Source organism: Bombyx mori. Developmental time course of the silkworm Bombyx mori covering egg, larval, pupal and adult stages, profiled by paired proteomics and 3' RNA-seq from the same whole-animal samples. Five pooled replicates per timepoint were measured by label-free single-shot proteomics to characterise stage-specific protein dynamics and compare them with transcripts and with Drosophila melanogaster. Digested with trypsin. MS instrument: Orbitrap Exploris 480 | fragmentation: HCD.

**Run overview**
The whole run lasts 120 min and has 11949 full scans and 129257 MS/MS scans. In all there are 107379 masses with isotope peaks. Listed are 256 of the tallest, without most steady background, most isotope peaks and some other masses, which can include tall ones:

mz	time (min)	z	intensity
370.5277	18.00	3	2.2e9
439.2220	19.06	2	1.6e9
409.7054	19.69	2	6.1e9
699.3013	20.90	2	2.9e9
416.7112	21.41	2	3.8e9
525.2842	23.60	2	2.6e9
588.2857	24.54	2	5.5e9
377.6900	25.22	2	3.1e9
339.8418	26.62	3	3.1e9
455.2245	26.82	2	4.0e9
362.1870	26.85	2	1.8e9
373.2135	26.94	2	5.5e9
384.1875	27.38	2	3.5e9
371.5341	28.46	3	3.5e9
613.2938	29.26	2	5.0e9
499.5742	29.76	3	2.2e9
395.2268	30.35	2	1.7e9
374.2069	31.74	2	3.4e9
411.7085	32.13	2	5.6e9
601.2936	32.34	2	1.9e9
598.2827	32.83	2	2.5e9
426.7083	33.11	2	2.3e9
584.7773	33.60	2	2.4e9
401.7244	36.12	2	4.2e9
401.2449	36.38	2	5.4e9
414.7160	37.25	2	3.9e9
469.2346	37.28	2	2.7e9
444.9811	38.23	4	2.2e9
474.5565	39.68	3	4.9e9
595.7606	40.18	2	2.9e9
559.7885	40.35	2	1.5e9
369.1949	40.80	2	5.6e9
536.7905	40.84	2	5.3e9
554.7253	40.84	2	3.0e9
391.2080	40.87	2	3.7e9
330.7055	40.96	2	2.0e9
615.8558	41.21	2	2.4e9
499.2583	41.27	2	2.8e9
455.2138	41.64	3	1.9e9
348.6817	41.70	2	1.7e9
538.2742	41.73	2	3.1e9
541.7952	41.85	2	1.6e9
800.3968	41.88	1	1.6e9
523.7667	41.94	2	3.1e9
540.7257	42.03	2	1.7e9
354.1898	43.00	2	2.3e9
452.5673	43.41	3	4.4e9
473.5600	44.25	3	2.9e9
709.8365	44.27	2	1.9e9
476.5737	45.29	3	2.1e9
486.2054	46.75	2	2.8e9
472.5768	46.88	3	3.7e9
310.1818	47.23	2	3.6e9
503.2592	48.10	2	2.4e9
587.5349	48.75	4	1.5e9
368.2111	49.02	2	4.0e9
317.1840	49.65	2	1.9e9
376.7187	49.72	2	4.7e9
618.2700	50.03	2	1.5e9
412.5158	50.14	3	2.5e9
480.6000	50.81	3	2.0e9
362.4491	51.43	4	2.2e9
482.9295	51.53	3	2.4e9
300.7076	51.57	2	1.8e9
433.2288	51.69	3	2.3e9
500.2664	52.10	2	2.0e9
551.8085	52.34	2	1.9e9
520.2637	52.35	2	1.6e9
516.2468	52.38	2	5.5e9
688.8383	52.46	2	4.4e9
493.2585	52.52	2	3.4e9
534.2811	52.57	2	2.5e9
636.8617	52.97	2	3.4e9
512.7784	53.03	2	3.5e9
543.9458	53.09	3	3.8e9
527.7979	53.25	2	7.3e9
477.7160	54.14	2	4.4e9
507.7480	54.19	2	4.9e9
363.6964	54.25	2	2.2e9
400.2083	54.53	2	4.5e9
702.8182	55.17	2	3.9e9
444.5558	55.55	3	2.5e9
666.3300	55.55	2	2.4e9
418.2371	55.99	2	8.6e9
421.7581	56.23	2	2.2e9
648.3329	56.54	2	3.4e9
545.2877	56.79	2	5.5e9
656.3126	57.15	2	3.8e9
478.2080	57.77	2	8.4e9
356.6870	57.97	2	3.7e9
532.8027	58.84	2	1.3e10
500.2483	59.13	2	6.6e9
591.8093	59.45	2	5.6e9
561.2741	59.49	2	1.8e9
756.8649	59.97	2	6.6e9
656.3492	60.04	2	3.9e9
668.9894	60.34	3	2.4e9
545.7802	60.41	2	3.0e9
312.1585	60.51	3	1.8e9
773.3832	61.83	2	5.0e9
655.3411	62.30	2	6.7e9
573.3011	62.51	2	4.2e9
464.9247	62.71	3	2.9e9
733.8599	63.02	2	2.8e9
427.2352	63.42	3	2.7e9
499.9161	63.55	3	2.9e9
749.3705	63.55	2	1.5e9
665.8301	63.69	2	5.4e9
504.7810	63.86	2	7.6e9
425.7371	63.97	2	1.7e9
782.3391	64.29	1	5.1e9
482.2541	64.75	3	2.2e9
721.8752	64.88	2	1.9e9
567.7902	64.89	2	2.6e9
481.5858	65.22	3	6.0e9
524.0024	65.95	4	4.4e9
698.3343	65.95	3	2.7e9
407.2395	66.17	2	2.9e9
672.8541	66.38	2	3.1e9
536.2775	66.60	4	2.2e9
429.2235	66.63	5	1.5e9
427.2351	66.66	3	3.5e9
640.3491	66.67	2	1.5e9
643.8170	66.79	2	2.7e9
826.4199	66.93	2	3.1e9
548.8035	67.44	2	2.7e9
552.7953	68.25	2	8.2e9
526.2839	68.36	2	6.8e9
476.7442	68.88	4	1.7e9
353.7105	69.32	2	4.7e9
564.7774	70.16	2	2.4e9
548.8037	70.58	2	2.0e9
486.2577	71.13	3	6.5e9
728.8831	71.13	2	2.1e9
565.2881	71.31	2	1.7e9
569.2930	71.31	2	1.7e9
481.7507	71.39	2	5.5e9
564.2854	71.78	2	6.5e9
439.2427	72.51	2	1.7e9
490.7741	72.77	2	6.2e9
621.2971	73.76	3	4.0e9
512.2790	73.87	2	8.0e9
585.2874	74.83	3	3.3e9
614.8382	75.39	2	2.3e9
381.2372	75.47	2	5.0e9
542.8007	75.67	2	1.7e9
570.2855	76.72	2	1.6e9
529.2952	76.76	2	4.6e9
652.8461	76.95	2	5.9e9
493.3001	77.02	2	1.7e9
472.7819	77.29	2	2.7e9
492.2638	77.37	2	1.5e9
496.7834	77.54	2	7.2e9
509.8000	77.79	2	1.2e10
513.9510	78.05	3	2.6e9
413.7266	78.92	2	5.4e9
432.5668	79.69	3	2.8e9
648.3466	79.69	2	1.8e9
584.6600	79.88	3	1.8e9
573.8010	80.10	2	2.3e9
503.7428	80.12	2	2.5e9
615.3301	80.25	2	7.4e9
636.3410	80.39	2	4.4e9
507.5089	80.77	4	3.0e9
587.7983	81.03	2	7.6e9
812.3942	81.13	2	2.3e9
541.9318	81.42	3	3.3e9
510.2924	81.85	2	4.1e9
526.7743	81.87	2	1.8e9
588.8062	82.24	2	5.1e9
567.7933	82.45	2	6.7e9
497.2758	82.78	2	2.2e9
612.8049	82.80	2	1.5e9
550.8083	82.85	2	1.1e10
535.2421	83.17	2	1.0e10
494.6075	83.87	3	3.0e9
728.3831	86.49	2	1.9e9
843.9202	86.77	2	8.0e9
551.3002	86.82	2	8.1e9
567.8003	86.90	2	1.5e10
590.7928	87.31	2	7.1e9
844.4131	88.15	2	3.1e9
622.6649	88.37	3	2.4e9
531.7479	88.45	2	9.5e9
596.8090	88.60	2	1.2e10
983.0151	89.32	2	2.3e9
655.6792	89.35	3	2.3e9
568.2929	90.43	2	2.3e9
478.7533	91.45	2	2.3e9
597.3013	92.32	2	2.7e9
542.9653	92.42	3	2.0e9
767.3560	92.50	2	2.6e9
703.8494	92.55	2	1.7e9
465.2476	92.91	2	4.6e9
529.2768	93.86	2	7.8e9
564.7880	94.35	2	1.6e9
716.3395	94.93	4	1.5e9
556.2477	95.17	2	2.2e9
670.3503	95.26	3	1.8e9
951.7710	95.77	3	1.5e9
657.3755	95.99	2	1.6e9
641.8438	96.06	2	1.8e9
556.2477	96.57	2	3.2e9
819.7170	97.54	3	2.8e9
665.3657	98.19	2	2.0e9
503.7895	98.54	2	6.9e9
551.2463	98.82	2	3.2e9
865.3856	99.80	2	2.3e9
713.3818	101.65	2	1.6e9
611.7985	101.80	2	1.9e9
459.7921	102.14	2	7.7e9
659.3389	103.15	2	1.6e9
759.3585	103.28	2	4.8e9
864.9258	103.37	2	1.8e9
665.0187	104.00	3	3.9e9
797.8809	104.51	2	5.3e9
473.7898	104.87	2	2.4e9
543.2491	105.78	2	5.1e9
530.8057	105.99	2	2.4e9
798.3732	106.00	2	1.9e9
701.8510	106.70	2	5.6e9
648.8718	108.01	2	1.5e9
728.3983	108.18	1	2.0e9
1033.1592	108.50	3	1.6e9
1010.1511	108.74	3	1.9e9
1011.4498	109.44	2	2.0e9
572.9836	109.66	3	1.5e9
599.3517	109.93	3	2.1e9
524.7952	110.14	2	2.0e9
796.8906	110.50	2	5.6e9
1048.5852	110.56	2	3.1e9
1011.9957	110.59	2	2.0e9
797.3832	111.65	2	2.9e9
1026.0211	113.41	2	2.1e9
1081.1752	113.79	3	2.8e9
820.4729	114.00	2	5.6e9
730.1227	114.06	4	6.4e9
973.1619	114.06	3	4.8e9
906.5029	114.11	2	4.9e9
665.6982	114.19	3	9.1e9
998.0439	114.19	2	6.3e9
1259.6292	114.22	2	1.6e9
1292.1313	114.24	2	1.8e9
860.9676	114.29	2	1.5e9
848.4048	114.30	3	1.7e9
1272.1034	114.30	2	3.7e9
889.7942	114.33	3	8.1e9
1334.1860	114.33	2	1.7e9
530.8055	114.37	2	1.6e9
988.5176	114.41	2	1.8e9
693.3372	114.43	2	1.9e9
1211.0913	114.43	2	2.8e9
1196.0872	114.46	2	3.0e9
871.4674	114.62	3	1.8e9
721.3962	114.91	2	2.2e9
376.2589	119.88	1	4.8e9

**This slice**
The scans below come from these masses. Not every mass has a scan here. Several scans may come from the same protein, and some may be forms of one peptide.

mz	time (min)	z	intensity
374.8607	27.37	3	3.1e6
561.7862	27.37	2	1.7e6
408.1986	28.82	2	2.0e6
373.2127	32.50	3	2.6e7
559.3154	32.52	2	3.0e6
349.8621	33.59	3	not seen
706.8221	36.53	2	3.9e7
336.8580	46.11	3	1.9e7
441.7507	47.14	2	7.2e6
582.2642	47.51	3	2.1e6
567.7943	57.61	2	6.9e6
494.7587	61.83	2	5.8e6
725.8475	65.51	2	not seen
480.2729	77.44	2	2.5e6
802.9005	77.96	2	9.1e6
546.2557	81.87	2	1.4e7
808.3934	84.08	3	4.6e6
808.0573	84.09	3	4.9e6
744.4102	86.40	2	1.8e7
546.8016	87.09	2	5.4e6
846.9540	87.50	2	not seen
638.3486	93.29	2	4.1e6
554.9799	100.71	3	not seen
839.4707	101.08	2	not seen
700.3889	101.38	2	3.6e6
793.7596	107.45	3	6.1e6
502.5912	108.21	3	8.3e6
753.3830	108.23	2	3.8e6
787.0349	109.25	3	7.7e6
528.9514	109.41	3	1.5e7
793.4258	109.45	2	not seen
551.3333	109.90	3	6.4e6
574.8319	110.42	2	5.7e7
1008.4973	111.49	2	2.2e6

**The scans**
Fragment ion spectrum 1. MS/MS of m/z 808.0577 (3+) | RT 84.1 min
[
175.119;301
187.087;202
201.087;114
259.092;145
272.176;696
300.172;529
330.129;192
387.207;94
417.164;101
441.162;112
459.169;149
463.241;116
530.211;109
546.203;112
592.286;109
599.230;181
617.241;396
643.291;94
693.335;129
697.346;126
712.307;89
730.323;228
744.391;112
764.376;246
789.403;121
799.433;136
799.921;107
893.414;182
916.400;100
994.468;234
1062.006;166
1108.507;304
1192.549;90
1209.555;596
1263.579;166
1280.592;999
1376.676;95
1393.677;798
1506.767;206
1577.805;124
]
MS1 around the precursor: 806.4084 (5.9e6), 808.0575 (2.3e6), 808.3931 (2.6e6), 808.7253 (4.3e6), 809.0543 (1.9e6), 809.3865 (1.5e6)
Possible identities:
#1 IWSAEEEAIIATNTEATEC(+57.02)KR, 0.99
From: Leucine carboxyl methyltransferase 1 (A0A8R2DMN2)
Explained peaks:
y1: 175.119
int. AE: 201.087
int. EE: 259.092
a2: 272.176
b2: 300.172
int. AEE: 330.129
b3: 387.207
int. SAEE: 417.164
y3: 463.241
y4: 592.286
y5: 693.335
y12^2: 697.346
y6: 764.376
y14^2: 789.403
y7: 893.414
b8: 916.400
y8: 994.468
y19^2: 1062.006
y9: 1108.507
y10-17: 1192.549
y10: 1209.555
y11-17: 1263.579
y11: 1280.592
y12: 1393.677
y13: 1506.767
y14: 1577.805

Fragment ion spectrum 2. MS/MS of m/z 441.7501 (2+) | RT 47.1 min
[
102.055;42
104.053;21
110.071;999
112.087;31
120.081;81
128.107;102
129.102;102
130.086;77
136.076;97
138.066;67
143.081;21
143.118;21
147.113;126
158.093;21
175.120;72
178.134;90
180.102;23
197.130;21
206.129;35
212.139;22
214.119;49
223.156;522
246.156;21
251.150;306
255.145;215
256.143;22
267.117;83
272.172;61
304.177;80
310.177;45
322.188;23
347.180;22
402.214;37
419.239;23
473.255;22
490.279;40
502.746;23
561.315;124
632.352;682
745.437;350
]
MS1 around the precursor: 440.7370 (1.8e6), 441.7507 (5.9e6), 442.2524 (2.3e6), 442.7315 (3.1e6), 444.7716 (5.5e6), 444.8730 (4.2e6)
Possible identities:
#1 HLAAAFPR, 0.99
From: Leucine carboxyl methyltransferase 1 (A0A8R2DMN2)
Explained peaks:
immonium H: 110.071
immonium R-17: 112.087
immonium F: 120.081
int. AA: 143.081
y1-17: 158.093
y1: 175.120
int. AAA: 214.119
a2: 223.156
b2: 251.150
y2-17: 255.145
y2: 272.172
b3-18: 304.177
b3: 322.188
y3-17: 402.214
y3: 419.239
y4-17: 473.255
y4: 490.279
y5: 561.315
y6: 632.352
y7: 745.437

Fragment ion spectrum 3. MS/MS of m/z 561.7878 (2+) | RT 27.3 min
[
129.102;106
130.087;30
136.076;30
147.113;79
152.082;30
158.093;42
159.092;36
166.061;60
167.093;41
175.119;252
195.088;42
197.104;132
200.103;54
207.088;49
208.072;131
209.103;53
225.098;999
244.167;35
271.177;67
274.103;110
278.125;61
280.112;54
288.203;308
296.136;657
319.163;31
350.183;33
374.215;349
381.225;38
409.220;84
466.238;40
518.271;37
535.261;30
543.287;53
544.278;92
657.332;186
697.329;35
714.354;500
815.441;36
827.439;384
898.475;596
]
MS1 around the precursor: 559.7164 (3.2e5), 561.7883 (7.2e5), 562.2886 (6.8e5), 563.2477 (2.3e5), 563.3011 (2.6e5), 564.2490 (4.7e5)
Possible identities:
#1 SHALGPADGAAR, 0.99
From: Leucine carboxyl methyltransferase 1 (A0A8R2DMN2)
Explained peaks:
y1-17: 158.093
y1: 175.119
a2: 197.104
int. GAA: 200.103
b2-18: 207.088
int. HA: 209.103
b2: 225.098
b3-18: 278.125
b3: 296.136
y4: 374.215
a4: 381.225
b4: 409.220
b5: 466.238
y11^2: 518.271
y7: 657.332
y8-17: 697.329
y8: 714.354
y9: 827.439
y10: 898.475

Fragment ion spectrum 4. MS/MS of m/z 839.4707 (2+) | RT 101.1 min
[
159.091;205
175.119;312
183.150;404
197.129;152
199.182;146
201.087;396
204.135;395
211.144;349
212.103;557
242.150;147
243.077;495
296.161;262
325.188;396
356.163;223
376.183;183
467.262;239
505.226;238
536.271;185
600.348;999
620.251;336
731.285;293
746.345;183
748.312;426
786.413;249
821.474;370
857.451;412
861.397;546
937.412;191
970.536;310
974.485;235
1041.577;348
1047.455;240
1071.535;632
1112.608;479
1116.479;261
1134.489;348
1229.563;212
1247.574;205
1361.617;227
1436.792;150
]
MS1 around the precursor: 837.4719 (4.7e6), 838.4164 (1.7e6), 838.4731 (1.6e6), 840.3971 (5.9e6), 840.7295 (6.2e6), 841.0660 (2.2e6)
Possible identities:
#1 AAVPNIAALAADPSAAVR, 0.90
From: TOG domain-containing protein (A0A8R2M2N8)
Explained peaks:
y1: 175.119
b3: 242.150
int. PNI: 325.188
int. PNIAA: 467.262
y6: 600.348
y8: 786.413
y9: 857.451
y10: 970.536
y11: 1041.577
y12: 1112.608
y15: 1436.792

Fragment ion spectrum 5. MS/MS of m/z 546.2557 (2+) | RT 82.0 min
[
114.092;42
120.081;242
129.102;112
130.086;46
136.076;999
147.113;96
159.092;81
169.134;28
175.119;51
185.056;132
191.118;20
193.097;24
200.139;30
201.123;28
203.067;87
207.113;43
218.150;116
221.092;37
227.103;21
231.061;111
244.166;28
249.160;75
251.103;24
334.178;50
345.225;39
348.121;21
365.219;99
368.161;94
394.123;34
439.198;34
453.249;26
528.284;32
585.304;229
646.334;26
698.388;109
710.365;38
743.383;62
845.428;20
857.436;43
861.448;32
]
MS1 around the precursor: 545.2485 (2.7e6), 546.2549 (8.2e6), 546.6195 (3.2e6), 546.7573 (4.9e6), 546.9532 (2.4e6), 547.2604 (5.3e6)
Possible identities:
#1 DDYIGYFAK, 0.99
From: Leucine carboxyl methyltransferase 1 (A0A8R2DMN2)
Explained peaks:
immonium F: 120.081
y1-18: 129.102
y1-17: 130.086
immonium Y: 136.076
y1: 147.113
int. GY-28: 193.097
y2-18: 200.139
y2-17: 201.123
a2: 203.067
y2: 218.150
int. GY: 221.092
b2: 231.061
int. YIG: 334.178
y3: 365.219
int. GYF: 368.161
b3: 394.123
int. GYFA: 439.198
y4: 528.284
y5: 585.304
y6: 698.388
y7: 861.448

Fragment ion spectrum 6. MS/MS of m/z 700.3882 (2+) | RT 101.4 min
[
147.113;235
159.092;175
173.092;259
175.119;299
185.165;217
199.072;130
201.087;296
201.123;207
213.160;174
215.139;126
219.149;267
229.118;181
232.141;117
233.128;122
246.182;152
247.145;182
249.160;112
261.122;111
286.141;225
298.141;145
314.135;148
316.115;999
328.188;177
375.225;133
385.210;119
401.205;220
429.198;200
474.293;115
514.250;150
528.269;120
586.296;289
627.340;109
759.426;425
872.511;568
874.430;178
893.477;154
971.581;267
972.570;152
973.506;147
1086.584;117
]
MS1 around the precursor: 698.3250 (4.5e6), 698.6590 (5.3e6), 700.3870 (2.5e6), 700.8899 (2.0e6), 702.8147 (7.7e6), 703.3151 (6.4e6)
Possible identities:
#1 AEDLVLGDIVEVK, 0.99
From: Sodium/potassium-transporting ATPase subunit alpha (A0A8R2G9W1)
Explained peaks:
y1: 147.113
a2: 173.092
int. LV-28: 185.165
b2: 201.087
int. DL-28: 201.123
int. LV: 213.160
int. DL: 229.118
y2: 246.182
int. LGD: 286.141
b3: 316.115
int. DLV: 328.188
y3: 375.225
int. VLGD: 385.210
a4: 401.205
b4: 429.198
y4: 474.293
b5: 528.269
y7: 759.426
y8: 872.511
y9: 971.581

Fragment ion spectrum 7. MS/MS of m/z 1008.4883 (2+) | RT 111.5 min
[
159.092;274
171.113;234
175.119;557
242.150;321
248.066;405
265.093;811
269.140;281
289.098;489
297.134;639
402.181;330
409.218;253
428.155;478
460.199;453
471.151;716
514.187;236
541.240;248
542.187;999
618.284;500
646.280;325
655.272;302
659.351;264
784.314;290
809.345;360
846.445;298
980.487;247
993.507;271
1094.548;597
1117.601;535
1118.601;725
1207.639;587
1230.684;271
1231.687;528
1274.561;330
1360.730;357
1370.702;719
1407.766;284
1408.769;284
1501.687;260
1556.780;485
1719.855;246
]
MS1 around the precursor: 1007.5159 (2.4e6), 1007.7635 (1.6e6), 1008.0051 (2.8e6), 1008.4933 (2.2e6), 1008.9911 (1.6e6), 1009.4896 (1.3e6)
Possible identities:
#1 C(+57.02)QIINLGC(+57.02)GFDTLYWR, 0.60
From: Leucine carboxyl methyltransferase 1 (A0A8R2DMN2), if the peptide is right
Explained peaks:
immonium W: 159.092
y1: 175.119
b2: 289.098
b3: 402.181
y10: 1274.561
y12: 1501.687

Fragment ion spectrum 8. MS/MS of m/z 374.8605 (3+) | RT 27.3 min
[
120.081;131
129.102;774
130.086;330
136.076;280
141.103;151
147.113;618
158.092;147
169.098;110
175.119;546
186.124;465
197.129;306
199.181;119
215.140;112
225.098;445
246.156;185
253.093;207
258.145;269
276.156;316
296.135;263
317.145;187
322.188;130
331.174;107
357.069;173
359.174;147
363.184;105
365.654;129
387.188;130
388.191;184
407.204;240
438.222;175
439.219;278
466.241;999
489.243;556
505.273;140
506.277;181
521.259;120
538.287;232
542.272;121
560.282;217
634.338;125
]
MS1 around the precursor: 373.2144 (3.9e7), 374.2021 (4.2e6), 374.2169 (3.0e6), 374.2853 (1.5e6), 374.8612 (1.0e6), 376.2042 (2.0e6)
Same neutral mass as scan 3, in a different charge state and at about the same time. The peaks in common include scan 3's b2, b3, b5 and y1.
Possible identities:
#1 SHALGPADGAAR, 0.99
From: Leucine carboxyl methyltransferase 1 (A0A8R2DMN2)
Explained peaks:
y1-17: 158.092
y1: 175.119
b2: 225.098
y2: 246.156
b3: 296.135
int. HAL: 322.188
b5: 466.241
y5: 489.243
y6-18: 542.272
y6: 560.282

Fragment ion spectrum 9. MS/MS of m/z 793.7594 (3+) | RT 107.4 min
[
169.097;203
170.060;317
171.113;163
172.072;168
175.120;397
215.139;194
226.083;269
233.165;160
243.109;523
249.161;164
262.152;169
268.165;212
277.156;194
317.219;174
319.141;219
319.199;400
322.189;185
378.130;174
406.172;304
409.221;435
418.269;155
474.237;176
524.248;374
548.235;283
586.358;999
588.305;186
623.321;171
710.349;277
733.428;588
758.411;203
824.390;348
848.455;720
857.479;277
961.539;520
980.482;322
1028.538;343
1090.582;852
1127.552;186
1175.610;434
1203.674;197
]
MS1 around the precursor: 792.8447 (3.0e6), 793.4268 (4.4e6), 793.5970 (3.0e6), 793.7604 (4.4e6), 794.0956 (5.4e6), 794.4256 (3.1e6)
Possible identities:
#1 LKDTTQAVGNFIELDFPAVTAK picked at isotope +1, 0.99
From: Leucine carboxyl methyltransferase 1 (A0A8R2DMN2)
Explained peaks:
int. PA: 169.097
int. AV: 171.113
int. GN: 172.072
int. PAV: 268.165
int. GNF: 319.141
y3: 319.199
y4: 418.269
y6: 586.358
b11^2: 588.305
y7: 733.428
b7: 758.411
y8: 848.455
b8: 857.479
y9: 961.539
b10: 1028.538
y10: 1090.582
b11: 1175.610
y11: 1203.674

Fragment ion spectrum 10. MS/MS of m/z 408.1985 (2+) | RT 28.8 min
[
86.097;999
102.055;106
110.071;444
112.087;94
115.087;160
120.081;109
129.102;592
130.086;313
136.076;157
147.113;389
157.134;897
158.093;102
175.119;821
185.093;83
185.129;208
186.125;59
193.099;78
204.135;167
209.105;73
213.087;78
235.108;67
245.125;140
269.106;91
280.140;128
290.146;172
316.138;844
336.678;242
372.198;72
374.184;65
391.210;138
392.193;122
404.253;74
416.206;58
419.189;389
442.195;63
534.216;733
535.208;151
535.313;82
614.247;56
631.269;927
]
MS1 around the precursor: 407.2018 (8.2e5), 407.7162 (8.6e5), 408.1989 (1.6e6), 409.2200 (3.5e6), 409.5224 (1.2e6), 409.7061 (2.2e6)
Possible identities:
#1 ALPDEDR, 0.99
From: Leucine carboxyl methyltransferase 1 (A0A8R2DMN2)
Explained peaks:
immonium L/I: 86.097
immonium E: 102.055
immonium R-17: 112.087
a2: 157.134
y1-17: 158.093
y1: 175.119
int. PD-28: 185.093
b2: 185.129
int. PD: 213.087
y2: 290.146
y5^2: 316.138
y3: 419.189
y4: 534.216
y5-17: 614.247
y5: 631.269

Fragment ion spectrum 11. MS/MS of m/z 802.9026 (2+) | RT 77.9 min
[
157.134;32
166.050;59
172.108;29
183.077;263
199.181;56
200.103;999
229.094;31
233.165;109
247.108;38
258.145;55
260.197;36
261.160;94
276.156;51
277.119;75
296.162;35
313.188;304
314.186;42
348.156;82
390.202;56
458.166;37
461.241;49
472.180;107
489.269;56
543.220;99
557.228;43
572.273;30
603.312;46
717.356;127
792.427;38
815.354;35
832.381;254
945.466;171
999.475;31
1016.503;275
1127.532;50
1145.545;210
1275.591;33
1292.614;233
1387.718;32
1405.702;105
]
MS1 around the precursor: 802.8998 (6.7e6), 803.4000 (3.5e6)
Possible identities:
#1 AQLFEAIDNNNVEK, 0.99
From: Uncharacterized protein (A0A8R2DM57)
Explained peaks:
a2: 172.108
b2-17: 183.077
b2: 200.103
int. NN: 229.094
int. LF-28: 233.165
y2-18: 258.145
int. LF: 261.160
y2: 276.156
int. FE: 277.119
b3-17: 296.162
b3: 313.188
int. FEA: 348.156
int. LFE: 390.202
int. DNNN: 458.166
int. LFEA: 461.241
y4: 489.269
b5-17: 572.273
y5: 603.312
y6: 717.356
y7-17: 815.354
y7: 832.381
y8: 945.466
y9-17: 999.475
y9: 1016.503
y10-18: 1127.532
y10: 1145.545
y11-17: 1275.591
y11: 1292.614
y12: 1405.702

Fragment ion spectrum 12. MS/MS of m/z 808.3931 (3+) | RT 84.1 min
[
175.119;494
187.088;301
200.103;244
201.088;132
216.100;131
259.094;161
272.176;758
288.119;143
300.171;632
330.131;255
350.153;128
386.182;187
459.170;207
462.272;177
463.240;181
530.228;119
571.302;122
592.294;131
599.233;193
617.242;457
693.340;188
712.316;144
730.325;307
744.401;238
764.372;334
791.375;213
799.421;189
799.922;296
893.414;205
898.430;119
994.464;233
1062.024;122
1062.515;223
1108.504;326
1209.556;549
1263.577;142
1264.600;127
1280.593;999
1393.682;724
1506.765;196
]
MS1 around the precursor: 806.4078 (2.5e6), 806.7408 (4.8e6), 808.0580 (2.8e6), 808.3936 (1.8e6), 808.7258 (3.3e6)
Possible identities:
#1 IWSAEEEAIIATNTEATEC(+57.02)KR picked at isotope +1, 0.99
From: Leucine carboxyl methyltransferase 1 (A0A8R2DMN2)
Explained peaks:
y1: 175.119
int. AE: 201.088
int. TN: 216.100
int. EE: 259.094
a2: 272.176
int. SAE: 288.119
b2: 300.171
int. AEE: 330.131
int. AEEE: 459.170
y3: 463.240
y4: 592.294
y5: 693.340
y6: 764.372
y7: 893.414
y8: 994.464
y9: 1108.504
y10: 1209.556
y11-17: 1263.577
y11: 1280.593
y12: 1393.682
y13: 1506.765

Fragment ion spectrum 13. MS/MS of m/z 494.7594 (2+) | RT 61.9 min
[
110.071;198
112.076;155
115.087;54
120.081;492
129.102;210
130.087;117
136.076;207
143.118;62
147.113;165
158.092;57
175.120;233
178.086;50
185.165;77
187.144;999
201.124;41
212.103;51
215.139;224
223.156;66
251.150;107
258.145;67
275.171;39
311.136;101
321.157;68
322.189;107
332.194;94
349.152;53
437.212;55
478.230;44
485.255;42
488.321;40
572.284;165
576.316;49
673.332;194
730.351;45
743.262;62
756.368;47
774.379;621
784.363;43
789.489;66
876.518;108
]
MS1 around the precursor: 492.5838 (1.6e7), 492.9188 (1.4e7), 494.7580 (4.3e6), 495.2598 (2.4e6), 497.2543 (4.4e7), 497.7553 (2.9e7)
Possible identities: not identified

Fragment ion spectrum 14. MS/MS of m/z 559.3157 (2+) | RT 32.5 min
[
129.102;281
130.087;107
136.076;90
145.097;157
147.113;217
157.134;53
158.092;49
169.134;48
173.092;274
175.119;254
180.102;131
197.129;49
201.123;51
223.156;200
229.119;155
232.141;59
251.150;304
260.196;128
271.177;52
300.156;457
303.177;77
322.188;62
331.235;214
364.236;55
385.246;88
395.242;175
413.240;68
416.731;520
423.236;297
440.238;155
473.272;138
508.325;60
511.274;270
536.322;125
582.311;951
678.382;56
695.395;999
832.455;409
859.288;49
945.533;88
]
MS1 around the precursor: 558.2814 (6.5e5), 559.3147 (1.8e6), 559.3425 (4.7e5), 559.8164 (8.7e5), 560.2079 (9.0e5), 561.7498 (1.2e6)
Possible identities:
#1 TALHLAAHAGR, 0.99
From: Uncharacterized protein (A0A8R2DM57)
Explained peaks:
a2: 145.097
y1-17: 158.092
b2: 173.092
y1: 175.119
int. LH-28: 223.156
y2: 232.141
int. LH: 251.150
y3: 303.177
int. ALH: 322.188
int. LHL: 364.236
a4: 395.242
y8^2: 416.731
b4: 423.236
y4: 440.238
y9^2: 473.272
a5: 508.325
y5: 511.274
b5: 536.322
y6: 582.311
y7: 695.395
y8: 832.455
y9: 945.533

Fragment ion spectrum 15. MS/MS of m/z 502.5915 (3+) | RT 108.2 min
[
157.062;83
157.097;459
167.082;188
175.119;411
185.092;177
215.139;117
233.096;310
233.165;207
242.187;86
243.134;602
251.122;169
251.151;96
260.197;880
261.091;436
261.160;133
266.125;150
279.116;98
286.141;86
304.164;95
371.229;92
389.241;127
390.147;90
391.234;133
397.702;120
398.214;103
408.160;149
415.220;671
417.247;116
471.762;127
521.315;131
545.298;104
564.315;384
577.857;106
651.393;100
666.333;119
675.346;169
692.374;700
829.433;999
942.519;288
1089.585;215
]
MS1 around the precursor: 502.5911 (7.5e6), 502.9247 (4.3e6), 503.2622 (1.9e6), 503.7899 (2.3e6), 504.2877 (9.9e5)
Possible identities:
#1 GVEMFIHQFLER, 0.99
From: Leucine carboxyl methyltransferase 1 (A0A8R2DMN2)
Explained peaks:
b2: 157.097
y1: 175.119
int. LE-28: 215.139
int. EM-28: 233.096
int. FI-28: 233.165
int. LE: 243.134
int. MF-28: 251.122
int. IH: 251.151
int. EM: 261.091
int. FI: 261.160
int. HQ: 266.125
int. MF: 279.116
b3: 286.141
y2: 304.164
int. EMF-18: 390.147
int. EMF: 408.160
y6^2: 415.220
y3: 417.247
y7^2: 471.762
y8^2: 545.298
y4: 564.315
b11^2: 666.333
y5: 692.374
y6: 829.433
y7: 942.519
y8: 1089.585

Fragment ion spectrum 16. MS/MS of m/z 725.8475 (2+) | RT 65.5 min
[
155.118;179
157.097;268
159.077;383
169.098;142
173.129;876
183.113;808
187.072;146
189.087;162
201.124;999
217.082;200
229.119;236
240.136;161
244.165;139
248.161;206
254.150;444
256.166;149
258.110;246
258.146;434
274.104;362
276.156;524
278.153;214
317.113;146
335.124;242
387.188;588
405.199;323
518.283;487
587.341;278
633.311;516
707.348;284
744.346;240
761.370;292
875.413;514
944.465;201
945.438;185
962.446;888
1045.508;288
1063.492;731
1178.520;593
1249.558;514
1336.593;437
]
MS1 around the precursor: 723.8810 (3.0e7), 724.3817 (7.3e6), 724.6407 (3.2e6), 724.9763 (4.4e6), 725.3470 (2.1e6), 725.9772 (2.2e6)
Possible identities:
#1 GAEFTNENPLETK picked at isotope +1, 0.85
From: Sodium/potassium-transporting ATPase subunit alpha (A0A8R2G9W1)
Explained peaks:
y2: 248.161
b3: 258.110
y5: 587.341
y8: 944.465
y9: 1045.508

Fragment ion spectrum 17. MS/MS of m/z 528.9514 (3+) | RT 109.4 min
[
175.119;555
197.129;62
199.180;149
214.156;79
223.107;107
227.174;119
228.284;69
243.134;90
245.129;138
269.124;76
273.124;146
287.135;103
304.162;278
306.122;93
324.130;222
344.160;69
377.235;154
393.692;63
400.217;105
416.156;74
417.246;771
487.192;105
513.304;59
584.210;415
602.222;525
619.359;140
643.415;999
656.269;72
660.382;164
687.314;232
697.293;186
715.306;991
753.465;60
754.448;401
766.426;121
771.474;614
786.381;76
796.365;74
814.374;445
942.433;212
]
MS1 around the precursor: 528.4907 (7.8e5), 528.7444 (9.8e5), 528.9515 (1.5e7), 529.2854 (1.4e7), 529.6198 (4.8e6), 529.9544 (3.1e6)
Possible identities:
#1 EGHYDLVQLLLER, 0.99
From: Uncharacterized protein (A0A8R2DM57)
Explained peaks:
y1: 175.119
int. LL-28: 199.180
int. LL: 227.174
int. LE: 243.134
y2-17: 287.135
y2: 304.162
b3-18: 306.122
b3: 324.130
y6-18^2: 377.235
y3-17: 400.217
int. HYD: 416.156
y3: 417.246
b4: 487.192
y4-17: 513.304
b5-18: 584.210
b5: 602.222
y5: 643.415
a6: 687.314
b6-18: 697.293
b6: 715.306
y6-18: 753.465
y6-17: 754.448
y6: 771.474
a7: 786.381
b7-18: 796.365
b7: 814.374
b8: 942.433

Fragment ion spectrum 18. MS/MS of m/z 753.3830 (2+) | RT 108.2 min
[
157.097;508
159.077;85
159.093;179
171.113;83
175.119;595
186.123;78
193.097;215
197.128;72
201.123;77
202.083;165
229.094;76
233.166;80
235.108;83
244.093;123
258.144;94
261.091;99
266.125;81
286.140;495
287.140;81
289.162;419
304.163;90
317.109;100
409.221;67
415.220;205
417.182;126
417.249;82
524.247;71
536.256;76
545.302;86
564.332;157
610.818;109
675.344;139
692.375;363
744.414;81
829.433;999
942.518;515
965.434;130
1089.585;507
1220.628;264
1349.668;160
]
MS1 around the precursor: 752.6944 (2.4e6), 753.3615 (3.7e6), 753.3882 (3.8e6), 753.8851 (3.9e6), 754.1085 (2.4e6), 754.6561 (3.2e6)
Same neutral mass as scan 15, in a different charge state and at about the same time. Shared peaks include that scan's y2, y3, y5, y6, y6^2, y7, y8 and y8^2.
Possible identities:
#1 GVEMFIHQFLER, 0.99
From: Leucine carboxyl methyltransferase 1 (A0A8R2DMN2)
Explained peaks:
b2: 157.097
y1: 175.119
a3: 258.144
int. EM: 261.091
int. HQ: 266.125
b3: 286.140
y2: 304.163
y6^2: 415.220
b4: 417.182
y3: 417.249
b9-18^2: 536.256
y8^2: 545.302
y9^2: 610.818
y10^2: 675.344
y5: 692.375
y6: 829.433
y7: 942.518
y8: 1089.585
y9: 1220.628
y10: 1349.668

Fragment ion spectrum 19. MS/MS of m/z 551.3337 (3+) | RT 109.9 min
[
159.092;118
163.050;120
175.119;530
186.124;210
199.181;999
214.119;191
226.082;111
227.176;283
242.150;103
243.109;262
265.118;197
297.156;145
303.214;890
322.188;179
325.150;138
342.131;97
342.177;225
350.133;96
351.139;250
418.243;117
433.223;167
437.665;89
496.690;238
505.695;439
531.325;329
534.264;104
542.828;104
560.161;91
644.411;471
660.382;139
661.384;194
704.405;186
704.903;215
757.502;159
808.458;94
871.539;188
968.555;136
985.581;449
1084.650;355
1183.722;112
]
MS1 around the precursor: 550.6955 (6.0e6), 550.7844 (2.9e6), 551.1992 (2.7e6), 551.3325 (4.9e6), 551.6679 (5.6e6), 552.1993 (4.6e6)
Possible identities: unassigned

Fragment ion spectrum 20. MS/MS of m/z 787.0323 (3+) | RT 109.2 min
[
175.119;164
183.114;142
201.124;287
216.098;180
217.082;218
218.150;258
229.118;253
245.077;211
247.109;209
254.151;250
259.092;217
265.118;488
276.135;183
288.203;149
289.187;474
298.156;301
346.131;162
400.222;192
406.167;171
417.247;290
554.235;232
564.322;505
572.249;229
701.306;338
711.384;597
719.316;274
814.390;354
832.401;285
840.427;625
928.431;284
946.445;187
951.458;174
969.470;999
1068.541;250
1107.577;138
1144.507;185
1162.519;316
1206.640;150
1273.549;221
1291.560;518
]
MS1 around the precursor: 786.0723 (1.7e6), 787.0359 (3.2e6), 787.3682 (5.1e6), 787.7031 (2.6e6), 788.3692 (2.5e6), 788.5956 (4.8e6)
Possible identities:
#1 EYAAHFLNTDEVEEFFQAAK, 0.99
From: Uncharacterized protein (A0A8R2DM57)
Explained peaks:
y2-17: 201.124
int. NT: 216.098
int. TD: 217.082
y2: 218.150
int. EV: 229.118
int. DE: 245.077
int. EE: 259.092
a2: 265.118
int. FQ: 276.135
y3: 289.187
y4-17: 400.222
y4: 417.247
b5-18: 554.235
b5: 572.249
b6-18: 701.306
y6: 711.384
b6: 719.316
b7-18: 814.390
b7: 832.401
y7: 840.427
b8-18: 928.431
b8: 946.445
y8-18: 951.458
y8: 969.470
y9: 1068.541
b10-18: 1144.507
b10: 1162.519
b11-18: 1273.549
b11: 1291.560

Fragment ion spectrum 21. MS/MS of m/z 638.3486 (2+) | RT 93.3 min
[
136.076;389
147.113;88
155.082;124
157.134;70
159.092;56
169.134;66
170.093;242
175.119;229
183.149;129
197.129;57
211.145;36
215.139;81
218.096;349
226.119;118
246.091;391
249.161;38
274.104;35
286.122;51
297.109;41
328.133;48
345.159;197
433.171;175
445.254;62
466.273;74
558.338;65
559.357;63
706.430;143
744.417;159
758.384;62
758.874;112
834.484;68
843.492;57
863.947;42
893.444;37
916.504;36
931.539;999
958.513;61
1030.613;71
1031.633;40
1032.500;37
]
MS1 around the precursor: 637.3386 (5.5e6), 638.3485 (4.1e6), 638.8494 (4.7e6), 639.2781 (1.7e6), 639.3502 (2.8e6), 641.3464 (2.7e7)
Possible identities:
#1 NMVPQFATVIR, 0.99
From: Sodium/potassium-transporting ATPase subunit alpha (A0A8R2G9W1)
Explained peaks:
int. VP-28: 169.134
y1: 175.119
int. VP: 197.129
a2: 218.096
int. PQ: 226.119
b2: 246.091
b3-17: 328.133
b3: 345.159
y8^2: 466.273
y5: 559.357
y6: 706.430
y7: 834.484
y8: 931.539
y9: 1030.613

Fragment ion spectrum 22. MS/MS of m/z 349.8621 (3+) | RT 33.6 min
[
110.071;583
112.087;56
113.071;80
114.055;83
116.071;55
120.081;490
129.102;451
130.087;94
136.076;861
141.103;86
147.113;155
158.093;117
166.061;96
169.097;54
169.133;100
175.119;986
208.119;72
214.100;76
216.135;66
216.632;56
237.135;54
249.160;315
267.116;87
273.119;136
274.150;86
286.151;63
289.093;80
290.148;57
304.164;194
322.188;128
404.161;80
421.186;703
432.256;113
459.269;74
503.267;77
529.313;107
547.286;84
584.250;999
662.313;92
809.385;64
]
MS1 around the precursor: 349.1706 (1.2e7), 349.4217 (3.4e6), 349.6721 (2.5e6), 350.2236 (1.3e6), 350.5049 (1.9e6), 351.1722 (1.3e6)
Possible identities:
#1 APGPASLHAAR, 0.60
From: TOG domain-containing protein (A0A8R2M2N8), if the peptide is right
Explained peaks:
immonium H: 110.071
immonium R-17: 112.087
a2: 141.103
y1-17: 158.093
b2: 169.097
y1: 175.119
int. LHA: 322.188

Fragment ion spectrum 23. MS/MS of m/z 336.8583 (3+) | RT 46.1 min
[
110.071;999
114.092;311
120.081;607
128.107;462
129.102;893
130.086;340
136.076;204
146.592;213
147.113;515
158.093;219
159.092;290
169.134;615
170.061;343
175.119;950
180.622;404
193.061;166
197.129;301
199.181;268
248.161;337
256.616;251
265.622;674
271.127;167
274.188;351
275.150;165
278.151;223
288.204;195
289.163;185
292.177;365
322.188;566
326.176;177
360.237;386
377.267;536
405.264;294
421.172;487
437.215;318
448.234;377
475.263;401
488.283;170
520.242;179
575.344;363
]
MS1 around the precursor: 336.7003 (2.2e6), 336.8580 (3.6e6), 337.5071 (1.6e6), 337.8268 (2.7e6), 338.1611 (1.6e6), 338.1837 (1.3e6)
Possible identities:
#1 LQLLHDNR, 0.60
From: AH domain-containing protein (A0A8R2LW46), if the peptide is right
Explained peaks:
immonium H: 110.071
y1-17: 158.093
y1: 175.119
y4^2: 271.127
y2: 289.163
y7^2: 448.234

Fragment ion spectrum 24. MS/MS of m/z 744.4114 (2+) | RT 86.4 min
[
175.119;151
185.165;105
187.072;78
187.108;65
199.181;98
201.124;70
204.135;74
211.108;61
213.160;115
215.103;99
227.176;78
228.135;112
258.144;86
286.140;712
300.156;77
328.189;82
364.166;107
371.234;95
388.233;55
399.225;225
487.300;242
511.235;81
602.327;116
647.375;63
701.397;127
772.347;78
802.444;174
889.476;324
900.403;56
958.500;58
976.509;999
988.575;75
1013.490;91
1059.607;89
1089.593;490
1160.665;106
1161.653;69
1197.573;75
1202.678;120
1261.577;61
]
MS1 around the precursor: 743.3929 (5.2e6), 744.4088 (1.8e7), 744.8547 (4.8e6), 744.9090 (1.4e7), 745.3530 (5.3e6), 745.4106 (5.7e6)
Possible identities:
#1 ADVLLSSTVDVNVR, 0.90
From: Uncharacterized protein (A0A8R2DM57)
Explained peaks:
y1: 175.119
int. VL-28: 185.165
b2: 187.072
int. LL-28: 199.181
int. LS: 201.124
int. VL: 213.160
int. LL: 227.176
a3: 258.144
b3: 286.140
y3: 388.233
b4: 399.225
y4: 487.300
y5: 602.327
y6: 701.397
y7: 802.444
y8: 889.476
y9-18: 958.500
y9: 976.509
y10: 1089.593
y11: 1202.678
Likely interfering peptide: VDITADIILSGDKK (2+, m/z 744.42): b2 215.103, b3 328.189, y6 647.375, y9 988.575, y10 1059.607

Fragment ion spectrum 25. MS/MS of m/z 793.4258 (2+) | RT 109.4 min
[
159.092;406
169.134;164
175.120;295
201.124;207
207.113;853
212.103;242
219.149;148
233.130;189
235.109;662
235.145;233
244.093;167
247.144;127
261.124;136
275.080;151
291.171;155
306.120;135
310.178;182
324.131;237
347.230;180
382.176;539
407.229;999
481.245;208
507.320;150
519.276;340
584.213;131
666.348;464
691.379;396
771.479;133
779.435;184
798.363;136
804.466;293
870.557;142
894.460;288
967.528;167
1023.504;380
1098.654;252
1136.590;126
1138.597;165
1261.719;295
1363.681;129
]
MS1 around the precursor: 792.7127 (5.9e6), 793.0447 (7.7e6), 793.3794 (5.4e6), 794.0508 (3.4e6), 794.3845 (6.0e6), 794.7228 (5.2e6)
Possible identities:
#1 EGHYDLVQLLLER picked at isotope +1, 0.85
From: Uncharacterized protein (A0A8R2DM57)
Explained peaks:
y1: 175.120
b3-18: 306.120
b3: 324.131
b5-18: 584.213
y11-17^2: 691.379
y6: 771.479
y7: 870.557
y9: 1098.654
y10: 1261.719

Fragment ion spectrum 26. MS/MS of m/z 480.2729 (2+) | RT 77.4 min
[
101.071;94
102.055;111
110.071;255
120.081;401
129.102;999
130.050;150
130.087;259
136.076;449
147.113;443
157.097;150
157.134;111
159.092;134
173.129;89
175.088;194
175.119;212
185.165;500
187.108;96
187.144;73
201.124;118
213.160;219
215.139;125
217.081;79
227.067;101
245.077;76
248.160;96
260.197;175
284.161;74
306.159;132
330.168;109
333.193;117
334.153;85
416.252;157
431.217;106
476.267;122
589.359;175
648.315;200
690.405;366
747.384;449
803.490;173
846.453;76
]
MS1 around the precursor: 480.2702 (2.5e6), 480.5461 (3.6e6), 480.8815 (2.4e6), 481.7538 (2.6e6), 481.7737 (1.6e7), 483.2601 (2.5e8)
Possible identities:
#1 IVVGDLMGR, 0.90
From: Huntingtin (A0A8R2R8V3)
Explained peaks:
y1: 175.119
a2: 185.165
b2: 213.160
y4: 476.267
y6: 648.315
y7: 747.384
y8: 846.453

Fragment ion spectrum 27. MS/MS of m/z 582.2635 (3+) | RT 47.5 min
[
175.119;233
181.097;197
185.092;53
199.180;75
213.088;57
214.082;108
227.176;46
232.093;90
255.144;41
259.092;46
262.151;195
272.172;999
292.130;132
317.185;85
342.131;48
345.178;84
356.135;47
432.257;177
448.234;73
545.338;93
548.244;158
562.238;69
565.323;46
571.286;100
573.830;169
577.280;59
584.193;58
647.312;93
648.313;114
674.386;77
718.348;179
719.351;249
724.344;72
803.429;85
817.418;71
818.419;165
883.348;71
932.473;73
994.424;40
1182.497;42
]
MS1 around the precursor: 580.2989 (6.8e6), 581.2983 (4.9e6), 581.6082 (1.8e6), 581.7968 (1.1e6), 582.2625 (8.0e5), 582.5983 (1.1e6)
Possible identities:
#1 YQVSIHESDDPSDPR, 0.90
From: Sodium/potassium-transporting ATPase subunit alpha (A0A8R2G9W1)
Explained peaks:
y1: 175.119
y2-17: 255.144
y2: 272.172
b2: 292.130
y5: 571.286
Likely interfering peptide: SSGLVAVGGGDSR (2+, m/z 581.29): b3 232.093, y2 262.151, b4 345.178, y6 548.244, y7 647.312, y8 718.348, y9 817.418

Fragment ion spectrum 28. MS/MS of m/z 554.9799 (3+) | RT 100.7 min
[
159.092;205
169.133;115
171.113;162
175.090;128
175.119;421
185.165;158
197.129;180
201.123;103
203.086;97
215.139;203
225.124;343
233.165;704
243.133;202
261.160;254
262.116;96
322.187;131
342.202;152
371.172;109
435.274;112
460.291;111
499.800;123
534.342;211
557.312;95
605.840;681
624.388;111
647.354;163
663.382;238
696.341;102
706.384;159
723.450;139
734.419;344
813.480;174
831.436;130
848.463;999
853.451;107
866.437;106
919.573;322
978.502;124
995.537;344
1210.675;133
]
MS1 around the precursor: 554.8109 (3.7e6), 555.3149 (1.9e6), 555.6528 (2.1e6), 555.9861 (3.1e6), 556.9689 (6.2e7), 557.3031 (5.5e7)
Possible identities:
#1 LGLAMEEPVVNILHK, 0.90
From: glycerophosphodiester phosphodiesterase (BmGlpQ, Q7YZB5)
Explained peaks:
b2: 171.113
y8^2: 460.291
y5: 624.388
y6: 723.450
y8: 919.573
Likely interfering peptide: IFNAEVLFR (2+, m/z 554.81): y1 175.119, b2 261.160, y2 322.187, y3 435.274, y4 534.342, y5 663.382, y6 734.419, y7 848.463, y8 995.537

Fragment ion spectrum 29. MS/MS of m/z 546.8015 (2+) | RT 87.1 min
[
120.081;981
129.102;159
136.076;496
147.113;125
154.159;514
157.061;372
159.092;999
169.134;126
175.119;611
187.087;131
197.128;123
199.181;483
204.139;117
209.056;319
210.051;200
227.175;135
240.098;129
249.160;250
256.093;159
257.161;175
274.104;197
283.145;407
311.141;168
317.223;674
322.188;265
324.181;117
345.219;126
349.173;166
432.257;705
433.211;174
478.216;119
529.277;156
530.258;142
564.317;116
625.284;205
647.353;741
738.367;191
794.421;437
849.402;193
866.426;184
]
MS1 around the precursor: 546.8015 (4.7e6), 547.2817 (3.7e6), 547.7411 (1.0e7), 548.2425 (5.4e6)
Possible identities:
#1 LLQLFESDK, 0.99
From: glycerophosphodiester phosphodiesterase (BmGlpQ, Q7YZB5)
Explained peaks:
immonium F: 120.081
y1-18: 129.102
y1: 147.113
a2: 199.181
b2: 227.175
y3: 349.173
y4: 478.216
y5: 625.284
y6: 738.367
y7-17: 849.402
y7: 866.426

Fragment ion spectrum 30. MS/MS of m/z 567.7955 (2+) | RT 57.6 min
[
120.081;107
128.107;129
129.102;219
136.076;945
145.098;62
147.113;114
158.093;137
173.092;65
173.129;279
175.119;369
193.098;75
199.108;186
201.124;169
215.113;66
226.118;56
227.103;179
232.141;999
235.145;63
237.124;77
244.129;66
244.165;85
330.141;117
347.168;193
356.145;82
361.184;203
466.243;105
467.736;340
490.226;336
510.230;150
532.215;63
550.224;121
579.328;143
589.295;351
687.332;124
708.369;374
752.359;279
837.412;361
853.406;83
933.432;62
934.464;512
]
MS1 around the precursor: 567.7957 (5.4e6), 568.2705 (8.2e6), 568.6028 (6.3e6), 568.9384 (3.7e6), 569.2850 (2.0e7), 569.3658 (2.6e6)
Possible identities:
#1 VTPEELYQR, 0.99
From: Sodium/potassium-transporting ATPase subunit alpha (A0A8R2G9W1)
Explained peaks:
immonium Y: 136.076
y1-17: 158.093
a2: 173.129
y1: 175.119
int. TP: 199.108
b2: 201.124
int. PE: 227.103
int. PEE: 356.145
y3: 466.243
y7^2: 467.736
y4: 579.328
y5: 708.369
y6: 837.412
y7: 934.464
Likely interfering peptide: DKLSAGDYTYVEGER (3+, m/z 568.27): b2 244.129, y3 361.184, y4 490.226, y5 589.295, b7 687.332, y6 752.359, y7 853.406

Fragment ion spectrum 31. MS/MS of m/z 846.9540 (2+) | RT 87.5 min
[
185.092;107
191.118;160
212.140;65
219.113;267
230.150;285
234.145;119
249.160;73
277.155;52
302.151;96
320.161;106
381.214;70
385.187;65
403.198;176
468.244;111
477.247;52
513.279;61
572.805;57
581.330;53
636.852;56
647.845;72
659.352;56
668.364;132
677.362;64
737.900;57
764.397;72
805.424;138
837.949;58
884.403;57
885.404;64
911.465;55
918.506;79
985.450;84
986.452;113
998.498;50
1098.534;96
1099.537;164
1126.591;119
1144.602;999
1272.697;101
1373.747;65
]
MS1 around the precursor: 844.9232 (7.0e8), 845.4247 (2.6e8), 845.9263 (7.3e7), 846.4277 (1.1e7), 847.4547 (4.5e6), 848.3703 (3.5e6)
Possible identities: no peptide assigned

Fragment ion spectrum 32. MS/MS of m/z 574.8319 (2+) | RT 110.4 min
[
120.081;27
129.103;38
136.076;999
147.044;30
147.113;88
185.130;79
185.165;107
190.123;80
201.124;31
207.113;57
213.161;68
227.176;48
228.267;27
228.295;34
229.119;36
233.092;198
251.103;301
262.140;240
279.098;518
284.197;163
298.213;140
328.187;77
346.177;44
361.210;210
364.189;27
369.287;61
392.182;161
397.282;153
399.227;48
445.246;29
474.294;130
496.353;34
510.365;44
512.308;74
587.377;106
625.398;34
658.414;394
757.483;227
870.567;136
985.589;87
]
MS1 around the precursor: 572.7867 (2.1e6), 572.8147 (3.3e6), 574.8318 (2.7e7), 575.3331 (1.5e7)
Possible identities:
#1 YDLVALLVDK, 0.99
From: Uncharacterized protein (A0A8R2DM57)
Explained peaks:
y1-18: 129.103
immonium Y: 136.076
y1: 147.113
int. AL: 185.130
int. LV-28: 185.165
int. DL-28: 201.124
int. LV: 213.161
int. LL: 227.176
int. DL: 229.119
a2: 251.103
y2: 262.140
b2: 279.098
int. LVA: 284.197
int. ALL: 298.213
int. DLV: 328.187
y3: 361.210
a3: 364.189
b3: 392.182
int. LVAL: 397.282
int. DLVA: 399.227
y4: 474.294
y5: 587.377
y6: 658.414
y7: 757.483
y8: 870.567
y9: 985.589

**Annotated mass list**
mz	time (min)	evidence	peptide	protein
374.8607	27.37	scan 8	SHALGPADGAAR	Leucine carboxyl methyltransferase 1 (A0A8R2DMN2)
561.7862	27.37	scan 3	SHALGPADGAAR	Leucine carboxyl methyltransferase 1 (A0A8R2DMN2)
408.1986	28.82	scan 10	ALPDEDR	Leucine carboxyl methyltransferase 1 (A0A8R2DMN2)
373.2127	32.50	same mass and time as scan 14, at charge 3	TALHLAAHAGR	Uncharacterized protein (A0A8R2DM57)
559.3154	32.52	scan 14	TALHLAAHAGR	Uncharacterized protein (A0A8R2DM57)
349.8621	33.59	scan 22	APGPASLHAAR (uncertain)	TOG domain-containing protein (A0A8R2M2N8), if the peptide is right
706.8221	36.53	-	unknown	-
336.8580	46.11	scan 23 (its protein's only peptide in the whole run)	LQLLHDNR (uncertain)	AH domain-containing protein (A0A8R2LW46), if the peptide is right (rests on one peptide)
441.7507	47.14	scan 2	HLAAAFPR	Leucine carboxyl methyltransferase 1 (A0A8R2DMN2)
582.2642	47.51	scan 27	YQVSIHESDDPSDPR	Sodium/potassium-transporting ATPase subunit alpha (A0A8R2G9W1)
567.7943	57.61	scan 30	VTPEELYQR	Sodium/potassium-transporting ATPase subunit alpha (A0A8R2G9W1)
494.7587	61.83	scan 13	unknown	-
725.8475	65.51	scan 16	GAEFTNENPLETK picked at isotope +1	Sodium/potassium-transporting ATPase subunit alpha (A0A8R2G9W1)
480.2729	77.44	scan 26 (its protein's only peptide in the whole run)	IVVGDLMGR	Huntingtin (A0A8R2R8V3) (rests on one peptide)
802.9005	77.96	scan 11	AQLFEAIDNNNVEK	Uncharacterized protein (A0A8R2DM57)
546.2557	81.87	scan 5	DDYIGYFAK	Leucine carboxyl methyltransferase 1 (A0A8R2DMN2)
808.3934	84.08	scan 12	IWSAEEEAIIATNTEATEC(+57.02)KR picked at isotope +1	Leucine carboxyl methyltransferase 1 (A0A8R2DMN2)
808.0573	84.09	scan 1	IWSAEEEAIIATNTEATEC(+57.02)KR	Leucine carboxyl methyltransferase 1 (A0A8R2DMN2)
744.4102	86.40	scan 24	ADVLLSSTVDVNVR	Uncharacterized protein (A0A8R2DM57)
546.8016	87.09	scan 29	LLQLFESDK	BmGlpQ
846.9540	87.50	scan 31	unknown	-
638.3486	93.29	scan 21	NMVPQFATVIR	Sodium/potassium-transporting ATPase subunit alpha (A0A8R2G9W1)
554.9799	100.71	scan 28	LGLAMEEPVVNILHK	BmGlpQ
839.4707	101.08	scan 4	AAVPNIAALAADPSAAVR	TOG domain-containing protein (A0A8R2M2N8)
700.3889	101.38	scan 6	AEDLVLGDIVEVK	Sodium/potassium-transporting ATPase subunit alpha (A0A8R2G9W1)
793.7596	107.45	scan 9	LKDTTQAVGNFIELDFPAVTAK picked at isotope +1	Leucine carboxyl methyltransferase 1 (A0A8R2DMN2)
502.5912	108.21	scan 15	GVEMFIHQFLER	Leucine carboxyl methyltransferase 1 (A0A8R2DMN2)
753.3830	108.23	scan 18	GVEMFIHQFLER	Leucine carboxyl methyltransferase 1 (A0A8R2DMN2)
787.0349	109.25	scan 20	EYAAHFLNTDEVEEFFQAAK	Uncharacterized protein (A0A8R2DM57)
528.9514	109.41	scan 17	EGHYDLVQLLLER	Uncharacterized protein (A0A8R2DM57)
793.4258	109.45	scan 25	EGHYDLVQLLLER picked at isotope +1	Uncharacterized protein (A0A8R2DM57)
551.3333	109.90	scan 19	unknown	-
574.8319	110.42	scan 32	YDLVALLVDK	Uncharacterized protein (A0A8R2DM57)
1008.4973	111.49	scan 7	C(+57.02)QIINLGC(+57.02)GFDTLYWR (uncertain)	Leucine carboxyl methyltransferase 1 (A0A8R2DMN2), if the peptide is right

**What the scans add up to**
- Scans 1, 2, 3, 5, 8, 9, 10, 12, 15 and 18: 7 peptides of Leucine carboxyl methyltransferase 1 (A0A8R2DMN2). These scans cover residues 5-25, 35-43, 62-73, 94-115, 197-204, 238-249 and 269-275 of its 315 residues. Scan 7 may belong here too.
- Scans 6, 16, 21, 27 and 30: 5 peptides of Sodium/potassium-transporting ATPase subunit alpha (A0A8R2G9W1). These scans cover residues 64-72, 181-191, 200-212, 246-258 and 506-520 of its 1041 residues.
- Scans 11, 14, 17, 20, 24, 25 and 32: 6 peptides of Uncharacterized protein (A0A8R2DM57). These scans cover residues 15-42, 50-70, 110-129 and 165-177 of its 237 residues.
- Scans 28 and 29: 2 peptides of glycerophosphodiester phosphodiesterase (BmGlpQ, Q7YZB5). These scans cover residues 191-205 and 236-244 of its 372 residues.